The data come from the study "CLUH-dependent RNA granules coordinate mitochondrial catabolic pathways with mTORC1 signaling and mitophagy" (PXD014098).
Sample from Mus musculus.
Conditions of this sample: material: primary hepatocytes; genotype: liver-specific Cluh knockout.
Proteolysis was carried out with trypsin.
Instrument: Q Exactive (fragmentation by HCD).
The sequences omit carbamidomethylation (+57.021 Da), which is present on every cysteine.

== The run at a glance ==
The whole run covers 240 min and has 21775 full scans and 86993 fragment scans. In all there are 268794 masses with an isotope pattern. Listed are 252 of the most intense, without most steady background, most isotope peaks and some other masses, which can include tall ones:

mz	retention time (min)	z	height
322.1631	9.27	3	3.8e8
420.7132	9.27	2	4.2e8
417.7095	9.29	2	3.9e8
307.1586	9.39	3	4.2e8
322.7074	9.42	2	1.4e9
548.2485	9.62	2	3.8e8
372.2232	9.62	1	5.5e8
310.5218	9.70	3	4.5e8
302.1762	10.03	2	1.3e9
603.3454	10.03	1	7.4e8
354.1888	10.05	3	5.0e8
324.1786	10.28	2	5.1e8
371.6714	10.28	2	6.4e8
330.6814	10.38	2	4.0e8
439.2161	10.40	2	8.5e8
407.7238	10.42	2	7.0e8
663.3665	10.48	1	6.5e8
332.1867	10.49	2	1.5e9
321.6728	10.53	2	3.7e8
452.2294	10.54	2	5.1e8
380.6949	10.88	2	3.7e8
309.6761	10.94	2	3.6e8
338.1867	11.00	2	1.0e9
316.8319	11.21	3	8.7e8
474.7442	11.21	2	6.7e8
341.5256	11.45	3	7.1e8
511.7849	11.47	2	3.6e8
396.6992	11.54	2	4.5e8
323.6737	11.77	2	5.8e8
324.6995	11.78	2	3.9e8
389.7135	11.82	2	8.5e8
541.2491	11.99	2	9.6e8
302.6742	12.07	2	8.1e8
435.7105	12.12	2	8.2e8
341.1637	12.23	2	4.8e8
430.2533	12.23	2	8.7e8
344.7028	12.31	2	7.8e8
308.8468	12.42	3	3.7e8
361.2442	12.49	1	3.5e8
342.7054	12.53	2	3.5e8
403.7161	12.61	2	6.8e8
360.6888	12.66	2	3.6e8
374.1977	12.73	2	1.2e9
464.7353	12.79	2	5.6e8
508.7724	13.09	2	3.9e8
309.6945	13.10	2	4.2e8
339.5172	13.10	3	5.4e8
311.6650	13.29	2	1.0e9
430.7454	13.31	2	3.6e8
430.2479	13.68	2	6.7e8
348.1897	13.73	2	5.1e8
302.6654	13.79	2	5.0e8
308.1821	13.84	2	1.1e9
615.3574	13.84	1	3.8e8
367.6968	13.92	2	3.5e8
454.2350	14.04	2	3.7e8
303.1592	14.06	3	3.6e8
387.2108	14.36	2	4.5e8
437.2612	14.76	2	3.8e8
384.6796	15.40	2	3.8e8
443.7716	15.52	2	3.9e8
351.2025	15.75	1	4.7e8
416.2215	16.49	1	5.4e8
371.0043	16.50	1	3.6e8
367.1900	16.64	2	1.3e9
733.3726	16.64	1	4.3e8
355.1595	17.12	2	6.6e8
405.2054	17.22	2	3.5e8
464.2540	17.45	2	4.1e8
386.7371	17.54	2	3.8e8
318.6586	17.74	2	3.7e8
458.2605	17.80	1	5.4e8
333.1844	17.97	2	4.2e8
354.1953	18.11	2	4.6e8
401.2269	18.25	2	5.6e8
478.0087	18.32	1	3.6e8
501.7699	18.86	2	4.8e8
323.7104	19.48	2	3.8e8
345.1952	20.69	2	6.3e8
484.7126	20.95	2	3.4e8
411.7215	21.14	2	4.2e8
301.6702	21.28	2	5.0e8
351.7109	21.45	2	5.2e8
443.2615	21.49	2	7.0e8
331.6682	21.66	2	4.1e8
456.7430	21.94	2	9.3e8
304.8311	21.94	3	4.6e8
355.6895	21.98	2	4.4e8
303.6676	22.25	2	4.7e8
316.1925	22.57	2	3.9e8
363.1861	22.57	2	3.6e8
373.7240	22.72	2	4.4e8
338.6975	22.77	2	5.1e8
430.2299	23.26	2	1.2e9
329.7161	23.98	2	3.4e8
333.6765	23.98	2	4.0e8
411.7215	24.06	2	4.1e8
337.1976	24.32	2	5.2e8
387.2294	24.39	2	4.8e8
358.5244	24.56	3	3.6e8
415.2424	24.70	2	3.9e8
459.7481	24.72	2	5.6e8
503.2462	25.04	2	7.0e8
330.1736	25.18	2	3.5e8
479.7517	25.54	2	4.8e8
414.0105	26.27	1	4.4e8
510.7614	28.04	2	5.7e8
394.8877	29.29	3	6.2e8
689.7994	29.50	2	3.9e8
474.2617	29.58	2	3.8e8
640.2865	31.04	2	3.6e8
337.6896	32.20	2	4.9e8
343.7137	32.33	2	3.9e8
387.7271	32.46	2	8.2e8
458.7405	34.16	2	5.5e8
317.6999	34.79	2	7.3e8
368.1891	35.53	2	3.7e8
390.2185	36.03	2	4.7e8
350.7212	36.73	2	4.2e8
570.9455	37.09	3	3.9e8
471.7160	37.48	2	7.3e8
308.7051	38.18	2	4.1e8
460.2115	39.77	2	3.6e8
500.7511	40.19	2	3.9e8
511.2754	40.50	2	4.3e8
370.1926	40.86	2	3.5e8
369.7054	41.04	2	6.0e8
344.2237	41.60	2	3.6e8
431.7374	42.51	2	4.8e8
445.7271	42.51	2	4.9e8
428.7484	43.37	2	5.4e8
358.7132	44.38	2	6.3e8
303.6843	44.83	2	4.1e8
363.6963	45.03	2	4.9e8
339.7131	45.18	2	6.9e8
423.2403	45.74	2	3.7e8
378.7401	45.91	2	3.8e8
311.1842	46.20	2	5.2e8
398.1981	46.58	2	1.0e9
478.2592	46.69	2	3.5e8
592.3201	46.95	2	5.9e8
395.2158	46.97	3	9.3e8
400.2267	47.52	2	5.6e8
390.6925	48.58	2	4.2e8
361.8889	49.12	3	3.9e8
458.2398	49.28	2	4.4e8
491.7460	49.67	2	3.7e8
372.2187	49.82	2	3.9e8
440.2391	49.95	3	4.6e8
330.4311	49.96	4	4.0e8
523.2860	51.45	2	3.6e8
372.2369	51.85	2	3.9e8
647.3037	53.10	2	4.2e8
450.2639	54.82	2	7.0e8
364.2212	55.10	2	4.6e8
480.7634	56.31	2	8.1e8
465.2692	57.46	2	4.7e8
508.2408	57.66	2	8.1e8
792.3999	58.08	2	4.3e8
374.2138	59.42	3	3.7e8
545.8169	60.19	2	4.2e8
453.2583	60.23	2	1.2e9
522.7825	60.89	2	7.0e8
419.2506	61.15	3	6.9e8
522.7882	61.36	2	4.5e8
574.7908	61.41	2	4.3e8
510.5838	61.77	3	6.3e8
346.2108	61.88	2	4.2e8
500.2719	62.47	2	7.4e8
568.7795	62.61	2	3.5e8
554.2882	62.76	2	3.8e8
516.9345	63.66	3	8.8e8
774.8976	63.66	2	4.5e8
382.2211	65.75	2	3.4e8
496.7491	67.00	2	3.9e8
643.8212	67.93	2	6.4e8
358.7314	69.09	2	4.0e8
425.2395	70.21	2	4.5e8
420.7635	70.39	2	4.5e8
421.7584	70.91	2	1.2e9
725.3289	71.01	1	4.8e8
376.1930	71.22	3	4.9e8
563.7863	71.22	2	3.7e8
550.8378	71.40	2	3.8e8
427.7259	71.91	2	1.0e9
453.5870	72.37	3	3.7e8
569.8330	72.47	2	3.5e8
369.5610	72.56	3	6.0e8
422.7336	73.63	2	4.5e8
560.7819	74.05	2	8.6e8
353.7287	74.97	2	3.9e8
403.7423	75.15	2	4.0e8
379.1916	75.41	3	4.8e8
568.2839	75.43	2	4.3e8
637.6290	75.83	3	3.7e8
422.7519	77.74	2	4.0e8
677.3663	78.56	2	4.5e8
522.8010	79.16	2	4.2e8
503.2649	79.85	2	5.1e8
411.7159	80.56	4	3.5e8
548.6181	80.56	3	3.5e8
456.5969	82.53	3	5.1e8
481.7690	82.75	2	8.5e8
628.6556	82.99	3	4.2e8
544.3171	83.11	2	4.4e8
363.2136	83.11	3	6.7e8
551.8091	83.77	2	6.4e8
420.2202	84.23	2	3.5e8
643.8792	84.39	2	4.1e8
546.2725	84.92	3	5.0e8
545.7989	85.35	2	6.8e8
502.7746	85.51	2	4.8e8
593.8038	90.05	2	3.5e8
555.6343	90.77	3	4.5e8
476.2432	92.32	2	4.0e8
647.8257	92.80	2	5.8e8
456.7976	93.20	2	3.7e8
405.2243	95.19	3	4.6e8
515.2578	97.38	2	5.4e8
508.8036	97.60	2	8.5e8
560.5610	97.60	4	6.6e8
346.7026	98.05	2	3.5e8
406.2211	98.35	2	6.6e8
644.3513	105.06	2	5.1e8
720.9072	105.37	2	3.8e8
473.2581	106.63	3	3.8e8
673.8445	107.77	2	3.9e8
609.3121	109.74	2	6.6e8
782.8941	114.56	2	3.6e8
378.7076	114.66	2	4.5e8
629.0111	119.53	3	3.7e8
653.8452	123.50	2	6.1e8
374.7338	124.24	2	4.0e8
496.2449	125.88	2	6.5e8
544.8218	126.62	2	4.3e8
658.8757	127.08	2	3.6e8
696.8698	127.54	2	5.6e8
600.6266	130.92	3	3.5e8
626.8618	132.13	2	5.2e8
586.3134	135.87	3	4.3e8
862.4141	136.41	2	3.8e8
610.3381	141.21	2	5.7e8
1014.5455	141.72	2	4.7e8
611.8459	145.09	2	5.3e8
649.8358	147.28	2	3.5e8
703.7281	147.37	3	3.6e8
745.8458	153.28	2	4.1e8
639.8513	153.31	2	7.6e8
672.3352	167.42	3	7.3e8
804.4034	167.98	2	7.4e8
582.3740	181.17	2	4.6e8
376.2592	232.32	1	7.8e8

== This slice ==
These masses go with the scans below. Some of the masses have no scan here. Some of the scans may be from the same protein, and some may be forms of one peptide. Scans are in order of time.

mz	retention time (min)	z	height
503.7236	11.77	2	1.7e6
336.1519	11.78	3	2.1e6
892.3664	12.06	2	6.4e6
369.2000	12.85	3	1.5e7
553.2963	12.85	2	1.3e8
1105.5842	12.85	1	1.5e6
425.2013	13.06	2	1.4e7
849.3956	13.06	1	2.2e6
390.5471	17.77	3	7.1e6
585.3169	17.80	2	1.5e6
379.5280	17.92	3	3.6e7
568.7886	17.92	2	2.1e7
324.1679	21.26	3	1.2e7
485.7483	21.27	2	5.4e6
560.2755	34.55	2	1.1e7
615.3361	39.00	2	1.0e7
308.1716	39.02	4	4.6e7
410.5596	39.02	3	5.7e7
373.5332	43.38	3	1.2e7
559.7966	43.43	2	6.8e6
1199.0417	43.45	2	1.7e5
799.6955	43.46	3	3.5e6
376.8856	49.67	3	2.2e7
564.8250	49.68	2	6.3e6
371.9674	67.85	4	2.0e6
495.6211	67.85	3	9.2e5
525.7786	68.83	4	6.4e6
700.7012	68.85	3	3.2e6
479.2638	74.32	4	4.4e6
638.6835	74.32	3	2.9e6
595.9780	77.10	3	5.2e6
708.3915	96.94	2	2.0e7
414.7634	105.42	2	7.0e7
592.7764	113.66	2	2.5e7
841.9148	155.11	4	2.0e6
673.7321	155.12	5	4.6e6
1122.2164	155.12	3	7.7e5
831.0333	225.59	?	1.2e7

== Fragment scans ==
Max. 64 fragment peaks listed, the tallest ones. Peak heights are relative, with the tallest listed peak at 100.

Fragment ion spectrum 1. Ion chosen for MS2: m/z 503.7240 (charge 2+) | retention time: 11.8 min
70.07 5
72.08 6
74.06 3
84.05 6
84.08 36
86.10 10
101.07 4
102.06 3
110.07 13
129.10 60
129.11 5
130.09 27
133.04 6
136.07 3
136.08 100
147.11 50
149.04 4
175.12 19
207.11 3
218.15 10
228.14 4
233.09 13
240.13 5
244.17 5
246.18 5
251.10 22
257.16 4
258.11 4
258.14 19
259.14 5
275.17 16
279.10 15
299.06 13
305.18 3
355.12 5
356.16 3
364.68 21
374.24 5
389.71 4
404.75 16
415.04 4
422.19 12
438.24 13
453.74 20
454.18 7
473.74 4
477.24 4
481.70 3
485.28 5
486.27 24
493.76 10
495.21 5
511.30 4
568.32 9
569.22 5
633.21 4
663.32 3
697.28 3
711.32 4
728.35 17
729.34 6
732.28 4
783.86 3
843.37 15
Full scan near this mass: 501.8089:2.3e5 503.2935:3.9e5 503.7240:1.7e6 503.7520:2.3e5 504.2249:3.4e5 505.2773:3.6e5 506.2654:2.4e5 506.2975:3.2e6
Possible sequences:
#1 YDCGHVQK (0.99)
Annotated peaks: imm. V (72.08); imm. Q-17 (84.05); imm. K-17 (84.08); imm. Q (101.07); imm. H (110.07); y1-18 (129.10); y1-17 (130.09); imm. C(cam) (133.04); imm. Y (136.08); y1 (147.11); int. VQ (228.14); a2 (251.10); y2-18 (257.16); y2-17 (258.14); y2 (275.17); b2 (279.10); int. CGH (355.12); y6-17(2+) (356.16); y6(2+) (364.68); y3 (374.24); y7(2+) (422.19); int. CGHV (454.18); prec-17(2+) (495.21); y4 (511.30); y5 (568.32); b5 (633.21); y6-17 (711.32); y6 (728.35); b6 (732.28); y7 (843.37)

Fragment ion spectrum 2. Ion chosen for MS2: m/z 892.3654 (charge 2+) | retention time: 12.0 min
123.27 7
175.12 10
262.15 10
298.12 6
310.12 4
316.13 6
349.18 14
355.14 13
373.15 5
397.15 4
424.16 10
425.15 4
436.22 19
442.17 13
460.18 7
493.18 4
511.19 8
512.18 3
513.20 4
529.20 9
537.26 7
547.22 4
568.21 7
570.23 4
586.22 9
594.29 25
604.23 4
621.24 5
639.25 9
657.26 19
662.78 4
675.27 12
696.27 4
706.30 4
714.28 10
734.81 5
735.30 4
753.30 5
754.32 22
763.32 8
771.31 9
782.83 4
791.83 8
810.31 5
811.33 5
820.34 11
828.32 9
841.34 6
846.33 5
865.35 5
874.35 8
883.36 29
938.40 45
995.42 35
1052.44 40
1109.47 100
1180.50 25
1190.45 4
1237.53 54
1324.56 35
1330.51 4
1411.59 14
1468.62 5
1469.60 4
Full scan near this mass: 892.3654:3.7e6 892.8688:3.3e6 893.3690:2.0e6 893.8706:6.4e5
Possible sequences:
#1 SGGGGGSSGAGGGPSCGTSSSR (0.99)
Annotated peaks: y1 (175.12); y2 (262.15); b5-18 (298.12); b5 (316.13); y3 (349.18); b6-18 (355.14); b6 (373.15); y4 (436.22); b7-18 (442.17); b7 (460.18); b8-18 (529.20); y5 (537.26); b8 (547.22); b9-18 (586.22); y6 (594.29); b9 (604.23); b10-18 (657.26); y15(2+) (662.78); b10 (675.27); y16(2+) (706.30); b11-18 (714.28); y17(2+) (734.81); y7 (754.32); y18(2+) (763.32); b12-18 (771.31); y19-18(2+) (782.83); y19(2+) (791.83); y20-18(2+) (811.33); y20(2+) (820.34); b13-18 (828.32); y8 (841.34); b13 (846.33); prec-18(2+) (883.36); y9 (938.40); y10 (995.42); y11 (1052.44); y12 (1109.47); y13 (1180.50); b16 (1190.45); y14 (1237.53); y15 (1324.56); b18-18 (1330.51); y16 (1411.59); y17 (1468.62)

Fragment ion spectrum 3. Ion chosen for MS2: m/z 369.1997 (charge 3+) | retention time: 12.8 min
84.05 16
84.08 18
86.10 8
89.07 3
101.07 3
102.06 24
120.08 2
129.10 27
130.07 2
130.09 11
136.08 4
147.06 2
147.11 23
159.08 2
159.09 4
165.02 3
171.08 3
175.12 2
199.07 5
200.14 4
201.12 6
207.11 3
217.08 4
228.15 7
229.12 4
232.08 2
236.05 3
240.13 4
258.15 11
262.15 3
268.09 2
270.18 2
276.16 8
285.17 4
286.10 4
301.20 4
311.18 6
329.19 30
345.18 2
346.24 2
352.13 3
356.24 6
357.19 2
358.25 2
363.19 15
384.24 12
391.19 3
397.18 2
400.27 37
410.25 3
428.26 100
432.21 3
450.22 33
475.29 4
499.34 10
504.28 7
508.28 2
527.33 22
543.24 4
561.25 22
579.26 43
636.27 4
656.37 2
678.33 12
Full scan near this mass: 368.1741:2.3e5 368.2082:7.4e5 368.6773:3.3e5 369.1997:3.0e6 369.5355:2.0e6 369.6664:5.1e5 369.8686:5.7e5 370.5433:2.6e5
Possible sequences:
#1 RATVVESSEK (0.99)
Annotated peaks: imm. E-18 (84.05); imm. K-17 (84.08); imm. E (102.06); y1-18 (129.10); y2-17(2+) (130.07); y1-17 (130.09); y1 (147.11); int. ES-18 (199.07); int. TV (201.12); int. ES (217.08); b2 (228.15); int. VE (229.12); y2-18 (258.15); y2 (276.16); a3 (301.20); b3-18 (311.18); b3 (329.19); y3-18 (345.18); y3 (363.19); a4 (400.27); b4-18 (410.25); b4 (428.26); y4-18 (432.21); y4 (450.22); a5 (499.34); b5 (527.33); y5-18 (561.25); y5 (579.26); b6 (656.37); y6 (678.33)

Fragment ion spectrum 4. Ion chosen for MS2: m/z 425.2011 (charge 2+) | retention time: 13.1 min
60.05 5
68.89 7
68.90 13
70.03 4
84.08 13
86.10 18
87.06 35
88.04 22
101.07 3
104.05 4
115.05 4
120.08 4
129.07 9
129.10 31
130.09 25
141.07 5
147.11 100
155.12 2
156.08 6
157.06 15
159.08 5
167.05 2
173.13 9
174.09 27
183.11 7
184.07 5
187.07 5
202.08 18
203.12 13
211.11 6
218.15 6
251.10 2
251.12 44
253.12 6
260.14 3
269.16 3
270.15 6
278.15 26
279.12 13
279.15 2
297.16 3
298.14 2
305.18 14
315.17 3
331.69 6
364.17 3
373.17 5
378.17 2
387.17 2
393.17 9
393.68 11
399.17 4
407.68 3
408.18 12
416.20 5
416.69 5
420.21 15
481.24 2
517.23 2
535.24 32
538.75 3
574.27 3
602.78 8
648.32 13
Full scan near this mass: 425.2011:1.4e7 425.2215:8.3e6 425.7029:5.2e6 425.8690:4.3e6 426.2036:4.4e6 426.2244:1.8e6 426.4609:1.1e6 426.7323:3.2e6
Possible sequences:
#1 NSLDDSAK (0.99)
Annotated peaks: imm. S (60.05); imm. K-17 (84.08); imm. L/I (86.10); a1 (87.06); imm. D (88.04); y1-18 (129.10); y1-17 (130.09); int. SA-18 (141.07); y1 (147.11); int. SA (159.08); a2 (174.09); b2-18 (184.07); b2 (202.08); y2 (218.15); b3-18 (297.16); b3-17 (298.14); y3 (305.18); b3 (315.17); prec-18(2+) (416.20); prec-17(2+) (416.69); y4 (420.21); y5-18 (517.23); y5 (535.24); y6 (648.32)

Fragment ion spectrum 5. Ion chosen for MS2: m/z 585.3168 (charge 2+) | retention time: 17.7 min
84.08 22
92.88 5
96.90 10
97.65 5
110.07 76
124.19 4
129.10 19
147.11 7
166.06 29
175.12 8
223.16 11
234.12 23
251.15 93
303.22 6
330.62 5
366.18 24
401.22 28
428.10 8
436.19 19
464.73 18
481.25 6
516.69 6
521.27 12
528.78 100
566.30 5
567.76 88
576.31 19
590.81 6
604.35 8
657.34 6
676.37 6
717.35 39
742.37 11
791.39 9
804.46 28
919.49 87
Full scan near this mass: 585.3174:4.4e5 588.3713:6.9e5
Possible sequences:
#1 LHDSLATERK (0.99)
Annotated peaks: imm. K-17 (84.08); imm. H (110.07); y1-18 (129.10); y1 (147.11); a2 (223.16); b2 (251.15); y2 (303.22); b3 (366.18); y9(2+) (528.78); b5 (566.30); prec-18(2+) (576.31); y5 (604.35); y7 (804.46); y8 (919.49)

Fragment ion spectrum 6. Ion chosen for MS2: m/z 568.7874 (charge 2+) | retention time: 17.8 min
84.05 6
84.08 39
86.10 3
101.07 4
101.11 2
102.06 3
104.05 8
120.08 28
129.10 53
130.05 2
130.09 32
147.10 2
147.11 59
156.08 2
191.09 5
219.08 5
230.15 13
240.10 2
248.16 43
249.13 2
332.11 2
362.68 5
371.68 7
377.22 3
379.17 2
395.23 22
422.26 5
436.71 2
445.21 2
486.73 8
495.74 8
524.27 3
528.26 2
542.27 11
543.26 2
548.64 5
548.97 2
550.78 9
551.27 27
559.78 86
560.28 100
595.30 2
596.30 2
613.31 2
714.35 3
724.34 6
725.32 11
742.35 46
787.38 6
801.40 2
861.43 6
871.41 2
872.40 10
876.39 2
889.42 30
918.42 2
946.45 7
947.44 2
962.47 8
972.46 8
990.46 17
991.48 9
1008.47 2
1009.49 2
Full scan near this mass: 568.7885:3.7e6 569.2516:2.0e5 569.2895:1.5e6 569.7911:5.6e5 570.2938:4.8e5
Possible sequences:
#1 QQREAEFTK (0.99)
Annotated peaks: imm. E-18 (84.05); imm. K-17 (84.08); a1 (101.07); imm. K (101.11); imm. E (102.06); imm. F (120.08); y1-18 (129.10); y1-17 (130.09); y1 (147.11); y2-18 (230.15); b2-17 (240.10); y2 (248.16); int. FT (249.13); y6(2+) (362.68); b6(2+) (371.68); y3-18 (377.22); y3 (395.23); b7(2+) (445.21); b8-18(2+) (486.73); b8(2+) (495.74); y4 (524.27); b4 (542.27); prec-18(2+) (559.78); prec-17(2+) (560.28); y5 (595.30); b5 (613.31); a6 (714.35); b6-17 (725.32); b6 (742.35); a7 (861.43); b7-18 (871.41); b7-17 (872.40); b7 (889.42); a8 (962.47); b8-18 (972.46); b8 (990.46); y8-17 (991.48)

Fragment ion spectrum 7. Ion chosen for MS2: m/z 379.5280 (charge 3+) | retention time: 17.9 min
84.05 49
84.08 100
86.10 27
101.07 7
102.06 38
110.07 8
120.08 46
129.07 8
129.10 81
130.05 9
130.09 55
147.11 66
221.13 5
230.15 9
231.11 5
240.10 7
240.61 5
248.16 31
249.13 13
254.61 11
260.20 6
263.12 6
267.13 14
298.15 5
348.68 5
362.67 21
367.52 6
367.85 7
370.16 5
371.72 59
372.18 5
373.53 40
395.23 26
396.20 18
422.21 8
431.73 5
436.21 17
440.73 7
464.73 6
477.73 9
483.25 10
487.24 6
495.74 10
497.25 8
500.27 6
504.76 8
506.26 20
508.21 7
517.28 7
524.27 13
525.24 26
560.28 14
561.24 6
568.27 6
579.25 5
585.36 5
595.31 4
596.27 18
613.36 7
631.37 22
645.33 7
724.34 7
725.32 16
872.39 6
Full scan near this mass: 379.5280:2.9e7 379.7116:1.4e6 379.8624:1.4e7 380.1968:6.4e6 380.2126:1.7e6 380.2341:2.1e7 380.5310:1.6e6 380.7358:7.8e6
The same neutral mass as scan 6, at another charge and at about the same time. Shared peaks include that scan's b8(2+), y1, y2, y3, y4, y5 and y6(2+).
Possible sequences:
#1 QQREAEFTK (0.99)
Annotated peaks: imm. E-18 (84.05); imm. K-17 (84.08); a1 (101.07); imm. E (102.06); imm. F (120.08); y1-18 (129.10); y1-17 (130.09); y1 (147.11); int. FT-28 (221.13); y2-18 (230.15); int. FT-18 (231.11); b2-17 (240.10); y2 (248.16); int. FT (249.13); b4-17(2+) (263.12); y5(2+) (298.15); y6(2+) (362.67); prec-18(3+) (373.53); y3 (395.23); b3-17 (396.20); y7-18(2+) (431.73); b7-18(2+) (436.21); y7(2+) (440.73); b8(2+) (495.74); y8(2+) (504.76); y4-18 (506.26); y4 (524.27); b4-17 (525.24); y5 (595.31); b5-17 (596.27); y6 (724.34); b6-17 (725.32); b7-17 (872.39)

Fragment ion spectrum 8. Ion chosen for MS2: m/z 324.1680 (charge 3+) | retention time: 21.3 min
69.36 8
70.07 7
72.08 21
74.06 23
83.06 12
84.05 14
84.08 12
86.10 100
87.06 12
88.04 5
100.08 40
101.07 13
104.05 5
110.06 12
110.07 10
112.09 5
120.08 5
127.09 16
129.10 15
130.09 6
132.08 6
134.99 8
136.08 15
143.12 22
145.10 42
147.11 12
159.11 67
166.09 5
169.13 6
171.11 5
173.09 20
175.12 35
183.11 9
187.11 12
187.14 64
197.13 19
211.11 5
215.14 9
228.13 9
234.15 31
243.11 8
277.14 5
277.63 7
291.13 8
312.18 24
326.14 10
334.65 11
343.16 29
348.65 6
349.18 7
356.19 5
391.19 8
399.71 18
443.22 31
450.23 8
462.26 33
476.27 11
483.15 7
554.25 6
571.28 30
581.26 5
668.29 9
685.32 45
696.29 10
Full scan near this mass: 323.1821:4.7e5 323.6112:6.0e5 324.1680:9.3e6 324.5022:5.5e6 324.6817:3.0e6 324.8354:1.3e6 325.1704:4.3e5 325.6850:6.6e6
Possible sequences:
#1 ATLNQMHR (0.99)
Annotated peaks: imm. T (74.06); imm. Q-17 (84.05); imm. L/I (86.10); imm. N (87.06); imm. Q (101.07); imm. M (104.05); imm. H (110.07); imm. R-17 (112.09); a2 (145.10); b2 (173.09); y1 (175.12); int. TL-28 (187.14); int. TL-18 (197.13); int. TL (215.14); int. LN (228.13); int. NQ (243.11); y4-17(2+) (277.63); y2 (312.18); y5-17(2+) (334.65); y5(2+) (343.16); int. LNQ (356.19); y6-17(2+) (391.19); y6(2+) (399.71); y3 (443.22); y7(2+) (450.23); y4-17 (554.25); y4 (571.28); y5-17 (668.29); y5 (685.32)

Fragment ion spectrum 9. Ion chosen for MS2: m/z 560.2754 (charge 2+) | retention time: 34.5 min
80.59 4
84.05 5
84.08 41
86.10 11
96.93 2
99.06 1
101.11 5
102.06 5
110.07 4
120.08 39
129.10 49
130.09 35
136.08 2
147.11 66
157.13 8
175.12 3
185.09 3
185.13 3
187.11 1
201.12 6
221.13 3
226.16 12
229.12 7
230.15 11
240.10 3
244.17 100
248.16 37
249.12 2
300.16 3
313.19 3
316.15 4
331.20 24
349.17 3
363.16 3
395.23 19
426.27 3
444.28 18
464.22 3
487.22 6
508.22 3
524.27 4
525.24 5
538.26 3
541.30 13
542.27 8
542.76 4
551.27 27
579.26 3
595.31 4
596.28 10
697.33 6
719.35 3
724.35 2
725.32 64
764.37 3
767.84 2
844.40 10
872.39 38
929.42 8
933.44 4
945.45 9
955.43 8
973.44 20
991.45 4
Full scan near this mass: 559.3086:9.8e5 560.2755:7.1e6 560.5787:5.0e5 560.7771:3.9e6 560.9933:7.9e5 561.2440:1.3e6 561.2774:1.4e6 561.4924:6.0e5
Compared with scan 6, the neutral mass is about 17.02 Da lighter. Shared peaks include scan 6's y1, y2, y3, y4 and y5. Moved by the same mass, divided by the ion's charge: scan 6's b4 to 525.24, b5 to 596.28, b6 to 725.32, b6(2+) to 363.16, b7 to 872.39.
Possible sequences:
#1 [-17.0265]-QQREAEFTK (0.99)
Annotated peaks: a1 (84.05); imm. K-17 (84.08); imm. K (101.11); imm. E (102.06); imm. F (120.08); y1-18 (129.10); y1-17 (130.09); y1 (147.11); int. FT-28 (221.13); y2-18 (230.15); b2 (240.10); y2 (248.16); int. FT (249.12); b6(2+) (363.16); y3 (395.23); b8(2+) (487.22); b4-17 (508.22); y4 (524.27); b4 (525.24); prec-18(2+) (551.27); b5-17 (579.26); y5 (595.31); b5 (596.28); a6 (697.33); y6 (724.35); b6 (725.32); a7 (844.40); b7 (872.39); a8 (945.45); b8-18 (955.43); b8 (973.44)

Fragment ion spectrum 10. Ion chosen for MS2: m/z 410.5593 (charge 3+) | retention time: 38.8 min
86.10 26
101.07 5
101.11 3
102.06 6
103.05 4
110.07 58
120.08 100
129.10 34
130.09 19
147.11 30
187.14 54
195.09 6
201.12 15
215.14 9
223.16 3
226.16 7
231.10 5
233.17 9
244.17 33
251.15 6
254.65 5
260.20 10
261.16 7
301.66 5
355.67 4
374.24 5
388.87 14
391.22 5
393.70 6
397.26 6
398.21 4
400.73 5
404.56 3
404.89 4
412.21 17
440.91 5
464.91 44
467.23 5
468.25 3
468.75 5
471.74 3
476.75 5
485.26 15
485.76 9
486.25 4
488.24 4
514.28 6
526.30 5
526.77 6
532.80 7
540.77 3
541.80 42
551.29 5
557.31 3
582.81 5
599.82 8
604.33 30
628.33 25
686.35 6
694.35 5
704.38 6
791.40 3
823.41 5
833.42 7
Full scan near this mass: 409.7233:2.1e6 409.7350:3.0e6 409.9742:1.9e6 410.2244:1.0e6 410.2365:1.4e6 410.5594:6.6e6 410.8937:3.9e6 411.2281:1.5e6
Possible sequences:
#1 FLRASEEHLK (0.99)
Annotated peaks: imm. L/I (86.10); imm. K (101.11); imm. E (102.06); imm. H (110.07); imm. F (120.08); y1-18 (129.10); y1-17 (130.09); y1 (147.11); int. HL-28 (223.16); a2 (233.17); int. HL (251.15); y4-18(2+) (254.65); y2 (260.20); y3 (397.26); prec-18(3+) (404.56); prec-18(3+) M+1 (404.89); y8-17(2+) (476.75); y8(2+) (485.26); y4 (526.30); y9-18(2+) (532.80); y9(2+) (541.80); b6 (704.38); b7 (833.42)

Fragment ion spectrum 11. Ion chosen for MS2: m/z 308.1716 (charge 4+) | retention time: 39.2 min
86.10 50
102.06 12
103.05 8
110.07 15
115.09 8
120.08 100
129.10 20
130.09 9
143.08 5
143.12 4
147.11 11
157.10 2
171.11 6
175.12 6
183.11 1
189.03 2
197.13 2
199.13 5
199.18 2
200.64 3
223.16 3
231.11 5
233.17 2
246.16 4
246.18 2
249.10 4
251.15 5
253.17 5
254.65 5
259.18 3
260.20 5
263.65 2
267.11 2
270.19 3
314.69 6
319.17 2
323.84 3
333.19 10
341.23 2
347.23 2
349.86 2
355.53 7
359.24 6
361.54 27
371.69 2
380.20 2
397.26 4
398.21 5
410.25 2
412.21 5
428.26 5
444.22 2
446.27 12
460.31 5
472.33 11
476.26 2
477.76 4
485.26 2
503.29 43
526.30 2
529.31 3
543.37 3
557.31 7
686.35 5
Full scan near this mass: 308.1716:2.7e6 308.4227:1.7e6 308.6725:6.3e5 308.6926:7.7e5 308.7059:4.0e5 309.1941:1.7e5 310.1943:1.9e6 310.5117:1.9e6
The same neutral mass as scan 10, at another charge and at about the same time. Recurring here: that scan's y1, y2, y3, y4 and y8(2+).
Possible sequences:
#1 FLRASEEHLK (0.99)
Annotated peaks: imm. L/I (86.10); imm. E (102.06); imm. H (110.07); imm. F (120.08); y1-18 (129.10); y1-17 (130.09); y1 (147.11); y3(2+) (199.13); int. HL-28 (223.16); a2 (233.17); int. EH-18 (249.10); int. HL (251.15); y4-18(2+) (254.65); y2 (260.20); y4(2+) (263.65); int. EH (267.11); int. LR (270.19); y5-18(2+) (319.17); y8(3+) (323.84); int. LRA (341.23); y9(3+) (361.54); y6(2+) (371.69); int. EHL (380.20); y3 (397.26); int. LRAS (428.26); int. RASE (444.22); y8-18(2+) (476.26); y8(2+) (485.26); y4 (526.30)

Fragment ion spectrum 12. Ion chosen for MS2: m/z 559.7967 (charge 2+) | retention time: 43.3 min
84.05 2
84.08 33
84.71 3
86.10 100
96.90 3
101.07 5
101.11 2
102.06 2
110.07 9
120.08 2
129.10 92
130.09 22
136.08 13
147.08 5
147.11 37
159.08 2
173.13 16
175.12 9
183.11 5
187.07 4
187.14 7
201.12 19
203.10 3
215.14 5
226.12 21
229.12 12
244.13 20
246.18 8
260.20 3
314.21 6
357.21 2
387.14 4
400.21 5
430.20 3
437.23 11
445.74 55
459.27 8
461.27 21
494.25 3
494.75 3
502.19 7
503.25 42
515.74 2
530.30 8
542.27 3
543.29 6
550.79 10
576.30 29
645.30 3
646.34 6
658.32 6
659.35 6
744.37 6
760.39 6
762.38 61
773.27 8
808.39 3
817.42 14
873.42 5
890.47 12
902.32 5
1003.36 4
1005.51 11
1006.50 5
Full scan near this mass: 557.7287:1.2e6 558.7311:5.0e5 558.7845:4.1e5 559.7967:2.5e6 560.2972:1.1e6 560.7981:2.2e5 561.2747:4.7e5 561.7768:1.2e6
Possible sequences:
#1 IDKWDGSAVK (0.99)
Annotated peaks: imm. K-17 (84.08); imm. L/I (86.10); imm. K (101.11); y1-18 (129.10); y1-17 (130.09); y1 (147.11); int. SA (159.08); a2 (201.12); b2 (229.12); int. DK (244.13); y2 (246.18); b3 (357.21); y8-17(2+) (437.23); y8(2+) (445.74); y5 (461.27); y9-18(2+) (494.25); y9-18(2+) M+1 (494.75); y9(2+) (503.25); b4 (543.29); prec-18(2+) (550.79); y6 (576.30); b5 (658.32); y7-18 (744.37); y7 (762.38); b8 (873.42); y8 (890.47); y9 (1005.51)

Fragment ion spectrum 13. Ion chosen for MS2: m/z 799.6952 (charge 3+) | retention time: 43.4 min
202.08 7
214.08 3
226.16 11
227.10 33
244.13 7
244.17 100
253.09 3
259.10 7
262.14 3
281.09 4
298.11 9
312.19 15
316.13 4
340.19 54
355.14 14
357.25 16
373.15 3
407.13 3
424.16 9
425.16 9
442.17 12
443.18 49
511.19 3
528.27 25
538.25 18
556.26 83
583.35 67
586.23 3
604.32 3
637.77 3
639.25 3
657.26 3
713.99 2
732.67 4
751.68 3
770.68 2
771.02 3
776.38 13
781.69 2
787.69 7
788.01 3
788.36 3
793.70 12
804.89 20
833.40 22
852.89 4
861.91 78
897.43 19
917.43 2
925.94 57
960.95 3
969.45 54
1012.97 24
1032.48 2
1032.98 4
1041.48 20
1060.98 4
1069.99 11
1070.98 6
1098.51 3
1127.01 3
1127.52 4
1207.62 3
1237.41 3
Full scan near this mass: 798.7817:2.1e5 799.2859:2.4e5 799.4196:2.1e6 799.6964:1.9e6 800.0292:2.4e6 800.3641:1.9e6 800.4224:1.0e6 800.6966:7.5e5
Compared with scan 2, this peptide measures about 613.35 Da heavier. The peaks in common include scan 2's b5 and b6. Moved by the same mass, divided by the ion's charge: that scan's y6 to 1207.62 (y12 here), y15(2+) to 969.45 (y21(2+) here), y16(2+) to 1012.97 (y22(2+) here), y17(2+) to 1041.48 (y23(2+) here), y18(2+) to 1069.99 (y24(2+) here).
Possible sequences:
#1 SGGGGGSSGAGGGPSCGTSSSRSGLLDK (0.99)
Annotated peaks: b3 (202.08); y2-18 (244.13); b4 (259.10); y2 (262.14); b5-18 (298.11); b5 (316.13); b6-18 (355.14); b6 (373.15); b7-18 (442.17); b9-18 (586.23); y12(2+) (604.32); b10-18 (657.26); y25(3+) (732.67); y26(3+) (751.68); y15(2+) (776.38); prec-18(3+) (793.70); y16(2+) (804.89); y17(2+) (833.40); y18(2+) (861.91); y19(2+) (897.43); y20(2+) (925.94); y21-17(2+) (960.95); y21(2+) (969.45); y22(2+) (1012.97); y23-18(2+) (1032.48); y23-17(2+) (1032.98); y23(2+) (1041.48); y24-18(2+) (1060.98); y24(2+) (1069.99); y25(2+) (1098.51); y26(2+) (1127.01); y12 (1207.62)

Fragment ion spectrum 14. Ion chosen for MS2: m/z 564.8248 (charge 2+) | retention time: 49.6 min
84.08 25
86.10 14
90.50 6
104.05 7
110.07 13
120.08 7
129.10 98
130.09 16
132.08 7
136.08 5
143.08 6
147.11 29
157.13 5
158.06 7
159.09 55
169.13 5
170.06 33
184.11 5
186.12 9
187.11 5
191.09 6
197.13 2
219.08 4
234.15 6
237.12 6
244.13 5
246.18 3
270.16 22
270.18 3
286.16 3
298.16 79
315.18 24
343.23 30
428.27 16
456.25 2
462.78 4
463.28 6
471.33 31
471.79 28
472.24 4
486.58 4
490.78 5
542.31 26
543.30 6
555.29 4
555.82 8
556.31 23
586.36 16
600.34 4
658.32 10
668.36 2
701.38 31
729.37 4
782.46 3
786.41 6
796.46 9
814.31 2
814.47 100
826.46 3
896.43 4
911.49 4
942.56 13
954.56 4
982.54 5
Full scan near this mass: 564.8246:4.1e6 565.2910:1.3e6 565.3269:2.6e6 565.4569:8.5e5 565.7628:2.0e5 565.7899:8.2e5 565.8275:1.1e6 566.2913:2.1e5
Possible sequences:
#1 WKIDDKPVK (0.99)
Annotated peaks: imm. K-17 (84.08); imm. L/I (86.10); y1-18 (129.10); y1-17 (130.09); y1 (147.11); imm. W (159.09); int. PV-28 (169.13); int. PV (197.13); int. DK (244.13); y2 (246.18); b2-17 (298.16); b2 (315.18); y3 (343.23); b3 (428.27); y8-18(2+) (462.78); y8-17(2+) (463.28); y4 (471.33); y8(2+) (471.79); b4 (543.30); prec-18(2+) (555.82); prec-17(2+) (556.31); y5 (586.36); b5 (658.32); y6 (701.38); b6 (786.41); y7-18 (796.46); y7 (814.47); y8 (942.56); b8 (982.54)

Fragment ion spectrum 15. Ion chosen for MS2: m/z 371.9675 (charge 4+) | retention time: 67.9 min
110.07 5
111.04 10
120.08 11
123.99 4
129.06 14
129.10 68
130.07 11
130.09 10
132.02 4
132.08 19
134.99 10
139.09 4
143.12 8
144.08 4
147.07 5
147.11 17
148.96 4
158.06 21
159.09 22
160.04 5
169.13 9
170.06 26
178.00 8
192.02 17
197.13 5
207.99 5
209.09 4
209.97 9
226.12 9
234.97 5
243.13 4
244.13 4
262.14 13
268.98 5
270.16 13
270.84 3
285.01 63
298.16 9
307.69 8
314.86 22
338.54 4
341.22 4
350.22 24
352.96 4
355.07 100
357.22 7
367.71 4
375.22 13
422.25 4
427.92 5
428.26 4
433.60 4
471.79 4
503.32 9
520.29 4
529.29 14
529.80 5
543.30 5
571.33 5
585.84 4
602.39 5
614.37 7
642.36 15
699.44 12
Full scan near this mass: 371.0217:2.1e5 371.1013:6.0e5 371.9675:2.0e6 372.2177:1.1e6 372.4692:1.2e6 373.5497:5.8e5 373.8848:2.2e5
Against scan 14, the neutral mass is about 356.21 Da heavier. The peaks in common include scan 14's b4 and y1. Moved by the same mass: scan 14's y2 to 602.39 (y5 here), y3 to 699.44 (y6 here).
Possible sequences:
#1 WKIDDKPVKIDK (0.99)
Annotated peaks: y1-18 (129.10); y1-17 (130.09); y1 (147.11); imm. W (159.09); y2-18 (244.13); y2 (262.14); b2-17 (298.16); y8(3+) (314.86); y6-18(2+) (341.22); y6(2+) (350.22); y3-18 (357.22); prec-17(4+) (367.71); y3 (375.22); y11(3+) (433.60); y8(2+) (471.79); y4 (503.32); y9-18(2+) (520.29); b4 (543.30); y10(2+) (585.84); y5 (602.39); y6 (699.44)

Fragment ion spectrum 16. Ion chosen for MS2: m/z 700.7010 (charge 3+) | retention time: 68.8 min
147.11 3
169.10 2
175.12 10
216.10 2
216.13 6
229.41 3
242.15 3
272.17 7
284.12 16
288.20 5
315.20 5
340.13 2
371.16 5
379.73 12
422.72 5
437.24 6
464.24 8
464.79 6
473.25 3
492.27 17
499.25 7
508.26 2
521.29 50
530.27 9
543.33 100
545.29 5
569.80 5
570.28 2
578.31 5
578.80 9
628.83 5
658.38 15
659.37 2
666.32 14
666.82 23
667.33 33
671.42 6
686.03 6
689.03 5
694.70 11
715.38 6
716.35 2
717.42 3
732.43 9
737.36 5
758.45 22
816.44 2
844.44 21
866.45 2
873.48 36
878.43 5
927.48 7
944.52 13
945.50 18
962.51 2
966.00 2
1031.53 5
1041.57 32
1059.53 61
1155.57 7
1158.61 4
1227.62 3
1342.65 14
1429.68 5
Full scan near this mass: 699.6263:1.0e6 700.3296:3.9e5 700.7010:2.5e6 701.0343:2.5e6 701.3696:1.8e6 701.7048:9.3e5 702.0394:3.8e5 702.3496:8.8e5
Possible sequences:
#1 TGRVMLGETNPADSKPGTIR (0.99)
Annotated peaks: int. PA (169.10); y1 (175.12); int. TN (216.10); int. SK (216.13); y5(2+) (272.17); int. PAD (284.12); y2 (288.20); int. PADS (371.16); y7(2+) (379.73); b8(2+) (422.72); y8(2+) (437.24); b9-18(2+) (464.24); b9(2+) (473.25); int. PADSK (499.25); y10(2+) (521.29); b10(2+) (530.27); y5 (543.33); b5 (545.29); b11-17(2+) (570.28); y11(2+) (578.31); b11(2+) (578.80); y12(2+) (628.83); b6 (658.38); y6 (671.42); prec-18(3+) (694.70); y7 (758.45); a8 (816.44); b8 (844.44); y8 (873.48); b9-18 (927.48); y9 (944.52); y18-18(2+) (962.51); a10 (1031.53); y10 (1041.57); b10 (1059.53); b12 (1227.62); b13 (1342.65); b14 (1429.68)

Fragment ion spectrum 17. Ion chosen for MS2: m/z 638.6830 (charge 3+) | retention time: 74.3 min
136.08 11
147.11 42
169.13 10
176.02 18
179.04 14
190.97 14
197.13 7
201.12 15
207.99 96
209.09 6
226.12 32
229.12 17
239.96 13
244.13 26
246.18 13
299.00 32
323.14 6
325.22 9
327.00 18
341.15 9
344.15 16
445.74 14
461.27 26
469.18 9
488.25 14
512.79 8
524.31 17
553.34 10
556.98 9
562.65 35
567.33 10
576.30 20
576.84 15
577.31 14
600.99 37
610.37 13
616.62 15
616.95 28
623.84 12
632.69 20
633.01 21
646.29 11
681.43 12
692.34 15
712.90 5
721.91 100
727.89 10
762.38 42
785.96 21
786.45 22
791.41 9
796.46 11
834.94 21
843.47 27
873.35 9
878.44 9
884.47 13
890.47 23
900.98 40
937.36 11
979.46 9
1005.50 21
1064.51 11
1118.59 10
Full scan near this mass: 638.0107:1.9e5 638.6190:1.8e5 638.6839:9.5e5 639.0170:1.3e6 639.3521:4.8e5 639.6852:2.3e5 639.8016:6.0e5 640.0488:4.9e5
Compared with scan 12, the neutral mass is about 795.45 Da heavier. Shared peaks include scan 12's y1, y2, y5, y6, y7, y8, y8(2+) and y9. Moved by the same mass, divided by the ion's charge: that scan's y9(2+) to 900.98 (y16(2+) here).
Possible sequences:
#1 IDDKPVKIDKWDGSAVK (0.99)
Annotated peaks: y1 (147.11); int. PV-28 (169.13); int. PV (197.13); a2 (201.12); b2 (229.12); int. DK (244.13); y2 (246.18); int. KPV (325.22); b3 (344.15); y8(2+) (445.74); y5 (461.27); b9(2+) (512.79); int. PVKID (553.34); y15(3+) (562.65); y6 (576.30); b10(2+) (576.84); y16(3+) (600.99); y11(2+) (623.84); prec-17(3+) (633.01); int. PVKIDK (681.43); y13-18(2+) (712.90); y13(2+) (721.91); y7 (762.38); y14(2+) (785.96); y14(2+) M+1 (786.45); b7 (796.46); b15(2+) (834.94); y15(2+) (843.47); b16(2+) (884.47); y8 (890.47); y16(2+) (900.98); y9 (1005.50); y10 (1118.59)

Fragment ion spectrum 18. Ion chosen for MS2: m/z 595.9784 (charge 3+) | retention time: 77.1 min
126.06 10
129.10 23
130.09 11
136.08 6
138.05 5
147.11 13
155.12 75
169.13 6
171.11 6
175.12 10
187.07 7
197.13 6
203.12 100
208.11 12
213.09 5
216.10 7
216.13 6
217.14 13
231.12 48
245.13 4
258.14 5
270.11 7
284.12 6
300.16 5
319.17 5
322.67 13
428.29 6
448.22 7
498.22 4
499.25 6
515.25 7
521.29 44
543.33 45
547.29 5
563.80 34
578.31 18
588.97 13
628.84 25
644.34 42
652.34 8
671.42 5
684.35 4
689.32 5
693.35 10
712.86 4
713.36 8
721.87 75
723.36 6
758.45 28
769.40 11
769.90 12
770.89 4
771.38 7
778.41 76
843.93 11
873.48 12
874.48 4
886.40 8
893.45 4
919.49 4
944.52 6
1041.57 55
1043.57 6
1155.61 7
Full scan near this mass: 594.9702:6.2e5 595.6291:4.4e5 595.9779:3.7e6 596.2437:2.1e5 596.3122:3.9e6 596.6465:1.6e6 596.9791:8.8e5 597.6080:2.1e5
Compared with scan 16, this peptide measures about 314.17 Da lighter. The peaks in common include scan 16's y6, y7, y8, y9, y10, y10(2+), y11(2+) and y12(2+). Shifted by that mass: scan 16's b5 to 231.12 (b2 here).
Possible sequences:
#1 VMLGETNPADSKPGTIR (0.99)
Annotated peaks: int. LG (171.11); y1 (175.12); int. GE (187.07); a2 (203.12); int. TN (216.10); int. SK (216.13); int. ML-28 (217.14); b2 (231.12); int. ML (245.13); int. PAD (284.12); int. LGE (300.16); int. PADSK (499.25); y10(2+) (521.29); y5 (543.33); y11(2+) (578.31); y12(2+) (628.84); y6 (671.42); y13-18(2+) (684.35); y13(2+) (693.35); y14-18(2+) (712.86); y14-17(2+) (713.36); y14(2+) (721.87); y7 (758.45); y15-18(2+) (769.40); y15-17(2+) (769.90); y15(2+) (778.41); y16(2+) (843.93); y8 (873.48); y9 (944.52); y10 (1041.57); y11 (1155.61)

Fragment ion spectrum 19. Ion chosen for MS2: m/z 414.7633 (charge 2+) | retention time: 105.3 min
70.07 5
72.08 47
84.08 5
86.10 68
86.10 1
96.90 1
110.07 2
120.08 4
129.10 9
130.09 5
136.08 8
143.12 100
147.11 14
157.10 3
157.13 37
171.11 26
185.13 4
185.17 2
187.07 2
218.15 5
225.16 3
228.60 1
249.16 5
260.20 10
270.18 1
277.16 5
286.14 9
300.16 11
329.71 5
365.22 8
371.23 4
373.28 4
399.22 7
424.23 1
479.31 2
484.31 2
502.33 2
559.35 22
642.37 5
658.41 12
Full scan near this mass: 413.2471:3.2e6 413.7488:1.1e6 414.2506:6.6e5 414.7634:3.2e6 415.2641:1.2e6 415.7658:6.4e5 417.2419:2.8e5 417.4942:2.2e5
Possible sequences:
#1 GLVGEIIK (0.75)
#2 GLVGLELK (0.15)
Annotated peaks (first sequence): imm. V (72.08); imm. K-17 (84.08); imm. L/I (86.10); y1-18 (129.10); y1-17 (130.09); a2 (143.12); y1 (147.11); int. VG (157.10); b2 (171.11); int. GE (187.07); y2 (260.20); b3 (270.18); int. VGE (286.14); int. GEI (300.16); y6(2+) (329.71); y3 (373.28); int. LVGE (399.22); y4-18 (484.31); y4 (502.33); y5 (559.35); y6 (658.41)

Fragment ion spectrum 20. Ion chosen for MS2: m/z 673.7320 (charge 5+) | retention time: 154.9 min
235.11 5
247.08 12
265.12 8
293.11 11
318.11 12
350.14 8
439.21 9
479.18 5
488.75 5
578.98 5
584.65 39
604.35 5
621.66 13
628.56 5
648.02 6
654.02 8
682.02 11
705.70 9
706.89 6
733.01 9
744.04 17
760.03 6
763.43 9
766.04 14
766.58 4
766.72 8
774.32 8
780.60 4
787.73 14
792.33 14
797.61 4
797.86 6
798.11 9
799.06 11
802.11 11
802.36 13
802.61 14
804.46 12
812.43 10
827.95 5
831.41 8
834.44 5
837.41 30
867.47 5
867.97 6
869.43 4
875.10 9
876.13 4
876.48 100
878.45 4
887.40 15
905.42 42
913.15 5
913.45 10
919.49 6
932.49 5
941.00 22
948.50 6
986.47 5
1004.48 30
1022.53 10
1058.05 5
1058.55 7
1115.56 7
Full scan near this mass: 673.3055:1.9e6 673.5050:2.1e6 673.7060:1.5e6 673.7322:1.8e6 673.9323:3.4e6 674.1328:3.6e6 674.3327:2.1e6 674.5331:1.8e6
Compared with scan 5, the neutral mass is about 2195.00 Da heavier. Shared peaks include scan 5's y5, y7 and y8.
Possible sequences:
#1 FFDHSGTLVMDAYEPEISRLHDSLATERK (0.99)
Annotated peaks: int. AY (235.11); int. MD (247.08); int. YE-28 (265.12); int. YE (293.11); int. MDA (318.11); int. DAY (350.14); int. DAYE (479.18); y15(3+) (584.65); y5 (604.35); y17(3+) (682.02); y18(3+) (705.70); y12(2+) (706.89); y19(3+) (744.04); y13(2+) (763.43); b7-18 (774.32); y20(3+) (787.73); b7 (792.33); y7 (804.46); y14(2+) (827.95); y15-18(2+) (867.47); y15-17(2+) (867.97); y15(2+) (876.48); b8-18 (887.40); b8 (905.42); y8 (919.49); y16-17(2+) (932.49); y16(2+) (941.00); b9-18 (986.47); b9 (1004.48); y17(2+) (1022.53); y18(2+) (1058.05); y18(2+) M+1 (1058.55); y19(2+) (1115.56)

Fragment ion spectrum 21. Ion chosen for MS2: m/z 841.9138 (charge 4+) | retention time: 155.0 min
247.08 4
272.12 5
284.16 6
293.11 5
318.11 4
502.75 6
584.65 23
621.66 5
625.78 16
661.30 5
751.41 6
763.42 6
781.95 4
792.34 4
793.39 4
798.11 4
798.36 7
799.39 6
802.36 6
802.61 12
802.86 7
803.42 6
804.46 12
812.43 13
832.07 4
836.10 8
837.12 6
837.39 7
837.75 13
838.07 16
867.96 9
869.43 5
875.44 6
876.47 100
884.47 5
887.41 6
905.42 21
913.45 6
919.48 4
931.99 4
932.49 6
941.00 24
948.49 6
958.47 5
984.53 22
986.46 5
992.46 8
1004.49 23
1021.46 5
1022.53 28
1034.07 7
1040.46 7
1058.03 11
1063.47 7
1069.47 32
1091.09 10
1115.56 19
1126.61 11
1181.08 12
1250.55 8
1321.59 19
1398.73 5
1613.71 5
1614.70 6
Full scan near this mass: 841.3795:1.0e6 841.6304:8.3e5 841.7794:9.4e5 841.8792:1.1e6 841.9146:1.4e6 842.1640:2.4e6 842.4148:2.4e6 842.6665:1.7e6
Same neutral mass as scan 20, at another charge and at about the same time. Recurring here: that scan's y8, y13(2+), y15(2+), y15(3+), y16(2+), y17(2+), y18(2+) and y19(2+).
Possible sequences:
#1 FFDHSGTLVMDAYEPEISRLHDSLATERK (0.90)
Annotated peaks: int. MD (247.08); int. YE (293.11); int. MDA (318.11); b9(2+) (502.75); y15(3+) (584.65); b11(2+) (625.78); b12(2+) (661.30); y13(2+) (763.42); b7 (792.34); b14-18(2+) (798.36); y7 (804.46); y15-17(2+) (867.96); y15(2+) (876.47); b8-18 (887.41); b8 (905.42); y8 (919.48); y16-18(2+) (931.99); y16-17(2+) (932.49); y16(2+) (941.00); b9 (1004.49); y17(2+) (1022.53); y18(2+) (1058.03); y19(2+) (1115.56); y20(2+) (1181.08); b11 (1250.55); b12 (1321.59); b14 (1613.71); b14 M+1 (1614.70)

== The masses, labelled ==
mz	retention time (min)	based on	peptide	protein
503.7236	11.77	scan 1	YDCGHVQK	Mrps12
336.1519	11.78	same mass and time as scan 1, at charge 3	YDCGHVQK	Mrps12
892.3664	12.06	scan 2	SGGGGGSSGAGGGPSCGTSSSR	Spcs2
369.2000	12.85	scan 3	RATVVESSEK	Ywhag
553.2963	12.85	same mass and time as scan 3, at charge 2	RATVVESSEK	Ywhag
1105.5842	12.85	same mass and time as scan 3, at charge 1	RATVVESSEK	Ywhag
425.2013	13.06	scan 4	NSLDDSAK	Spcs2
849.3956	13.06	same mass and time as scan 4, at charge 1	NSLDDSAK	Spcs2
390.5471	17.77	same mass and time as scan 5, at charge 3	LHDSLATERK	Spcs2
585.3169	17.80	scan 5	LHDSLATERK	Spcs2
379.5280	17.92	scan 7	QQREAEFTK	Spcs2
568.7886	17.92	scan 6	QQREAEFTK	Spcs2
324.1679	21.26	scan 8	ATLNQMHR	Mrps12
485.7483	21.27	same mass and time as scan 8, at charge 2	ATLNQMHR	Mrps12
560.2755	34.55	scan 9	[-17.0265]-QQREAEFTK	Spcs2
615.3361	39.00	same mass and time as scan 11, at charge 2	FLRASEEHLK	Nme1nme2
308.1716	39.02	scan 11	FLRASEEHLK	Nme1nme2
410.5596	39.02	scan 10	FLRASEEHLK	Nme1nme2
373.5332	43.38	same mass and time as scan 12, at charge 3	IDKWDGSAVK	Spcs2
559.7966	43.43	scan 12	IDKWDGSAVK	Spcs2
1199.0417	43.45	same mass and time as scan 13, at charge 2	SGGGGGSSGAGGGPSCGTSSSRSGLLDK	Spcs2
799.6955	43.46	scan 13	SGGGGGSSGAGGGPSCGTSSSRSGLLDK	Spcs2
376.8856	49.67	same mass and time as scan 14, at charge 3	WKIDDKPVK	Spcs2
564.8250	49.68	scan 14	WKIDDKPVK	Spcs2
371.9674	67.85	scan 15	WKIDDKPVKIDK	Spcs2
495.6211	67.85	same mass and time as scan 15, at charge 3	WKIDDKPVKIDK	Spcs2
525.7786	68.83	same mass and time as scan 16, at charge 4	TGRVMLGETNPADSKPGTIR	Nme1nme2 (or a close relative)
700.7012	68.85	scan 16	TGRVMLGETNPADSKPGTIR	Nme1nme2 (or a close relative)
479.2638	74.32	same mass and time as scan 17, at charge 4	IDDKPVKIDKWDGSAVK	Spcs2
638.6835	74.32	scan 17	IDDKPVKIDKWDGSAVK	Spcs2
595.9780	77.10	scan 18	VMLGETNPADSKPGTIR	Nme1nme2 (or a close relative)
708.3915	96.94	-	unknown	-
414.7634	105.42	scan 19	GLVGEIIK (uncertain)	Nme1nme2 (or a close relative), if the peptide is right
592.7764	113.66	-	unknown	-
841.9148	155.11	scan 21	FFDHSGTLVMDAYEPEISRLHDSLATERK	Spcs2
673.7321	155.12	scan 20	FFDHSGTLVMDAYEPEISRLHDSLATERK	Spcs2
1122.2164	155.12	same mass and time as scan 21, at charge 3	FFDHSGTLVMDAYEPEISRLHDSLATERK	Spcs2
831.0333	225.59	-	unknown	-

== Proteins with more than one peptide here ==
- Scans 1 and 8: 2 peptides of Small ribosomal subunit protein uS12m (Mrps12, O35680). These scans cover residues 31-38 and 130-137 of its 139 residues.
- Scans 2, 4, 5, 6, 7, 9, 12, 13, 14, 15, 17, 20 and 21: 10 peptides of Signal peptidase complex subunit 2 (Spcs2, Q9CYN2). These scans cover residues 11-65, 183-191 and 196-224 of its 226 residues.
- Scans 10, 11, 16 and 18: 3 peptides of Nucleoside diphosphate kinase (Nme1nme2, E9PZF0). These scans cover residues 86-105 and 155-164 of its 267 residues. 2 of the peptides could also come from a close relative. Scan 19 may belong here too.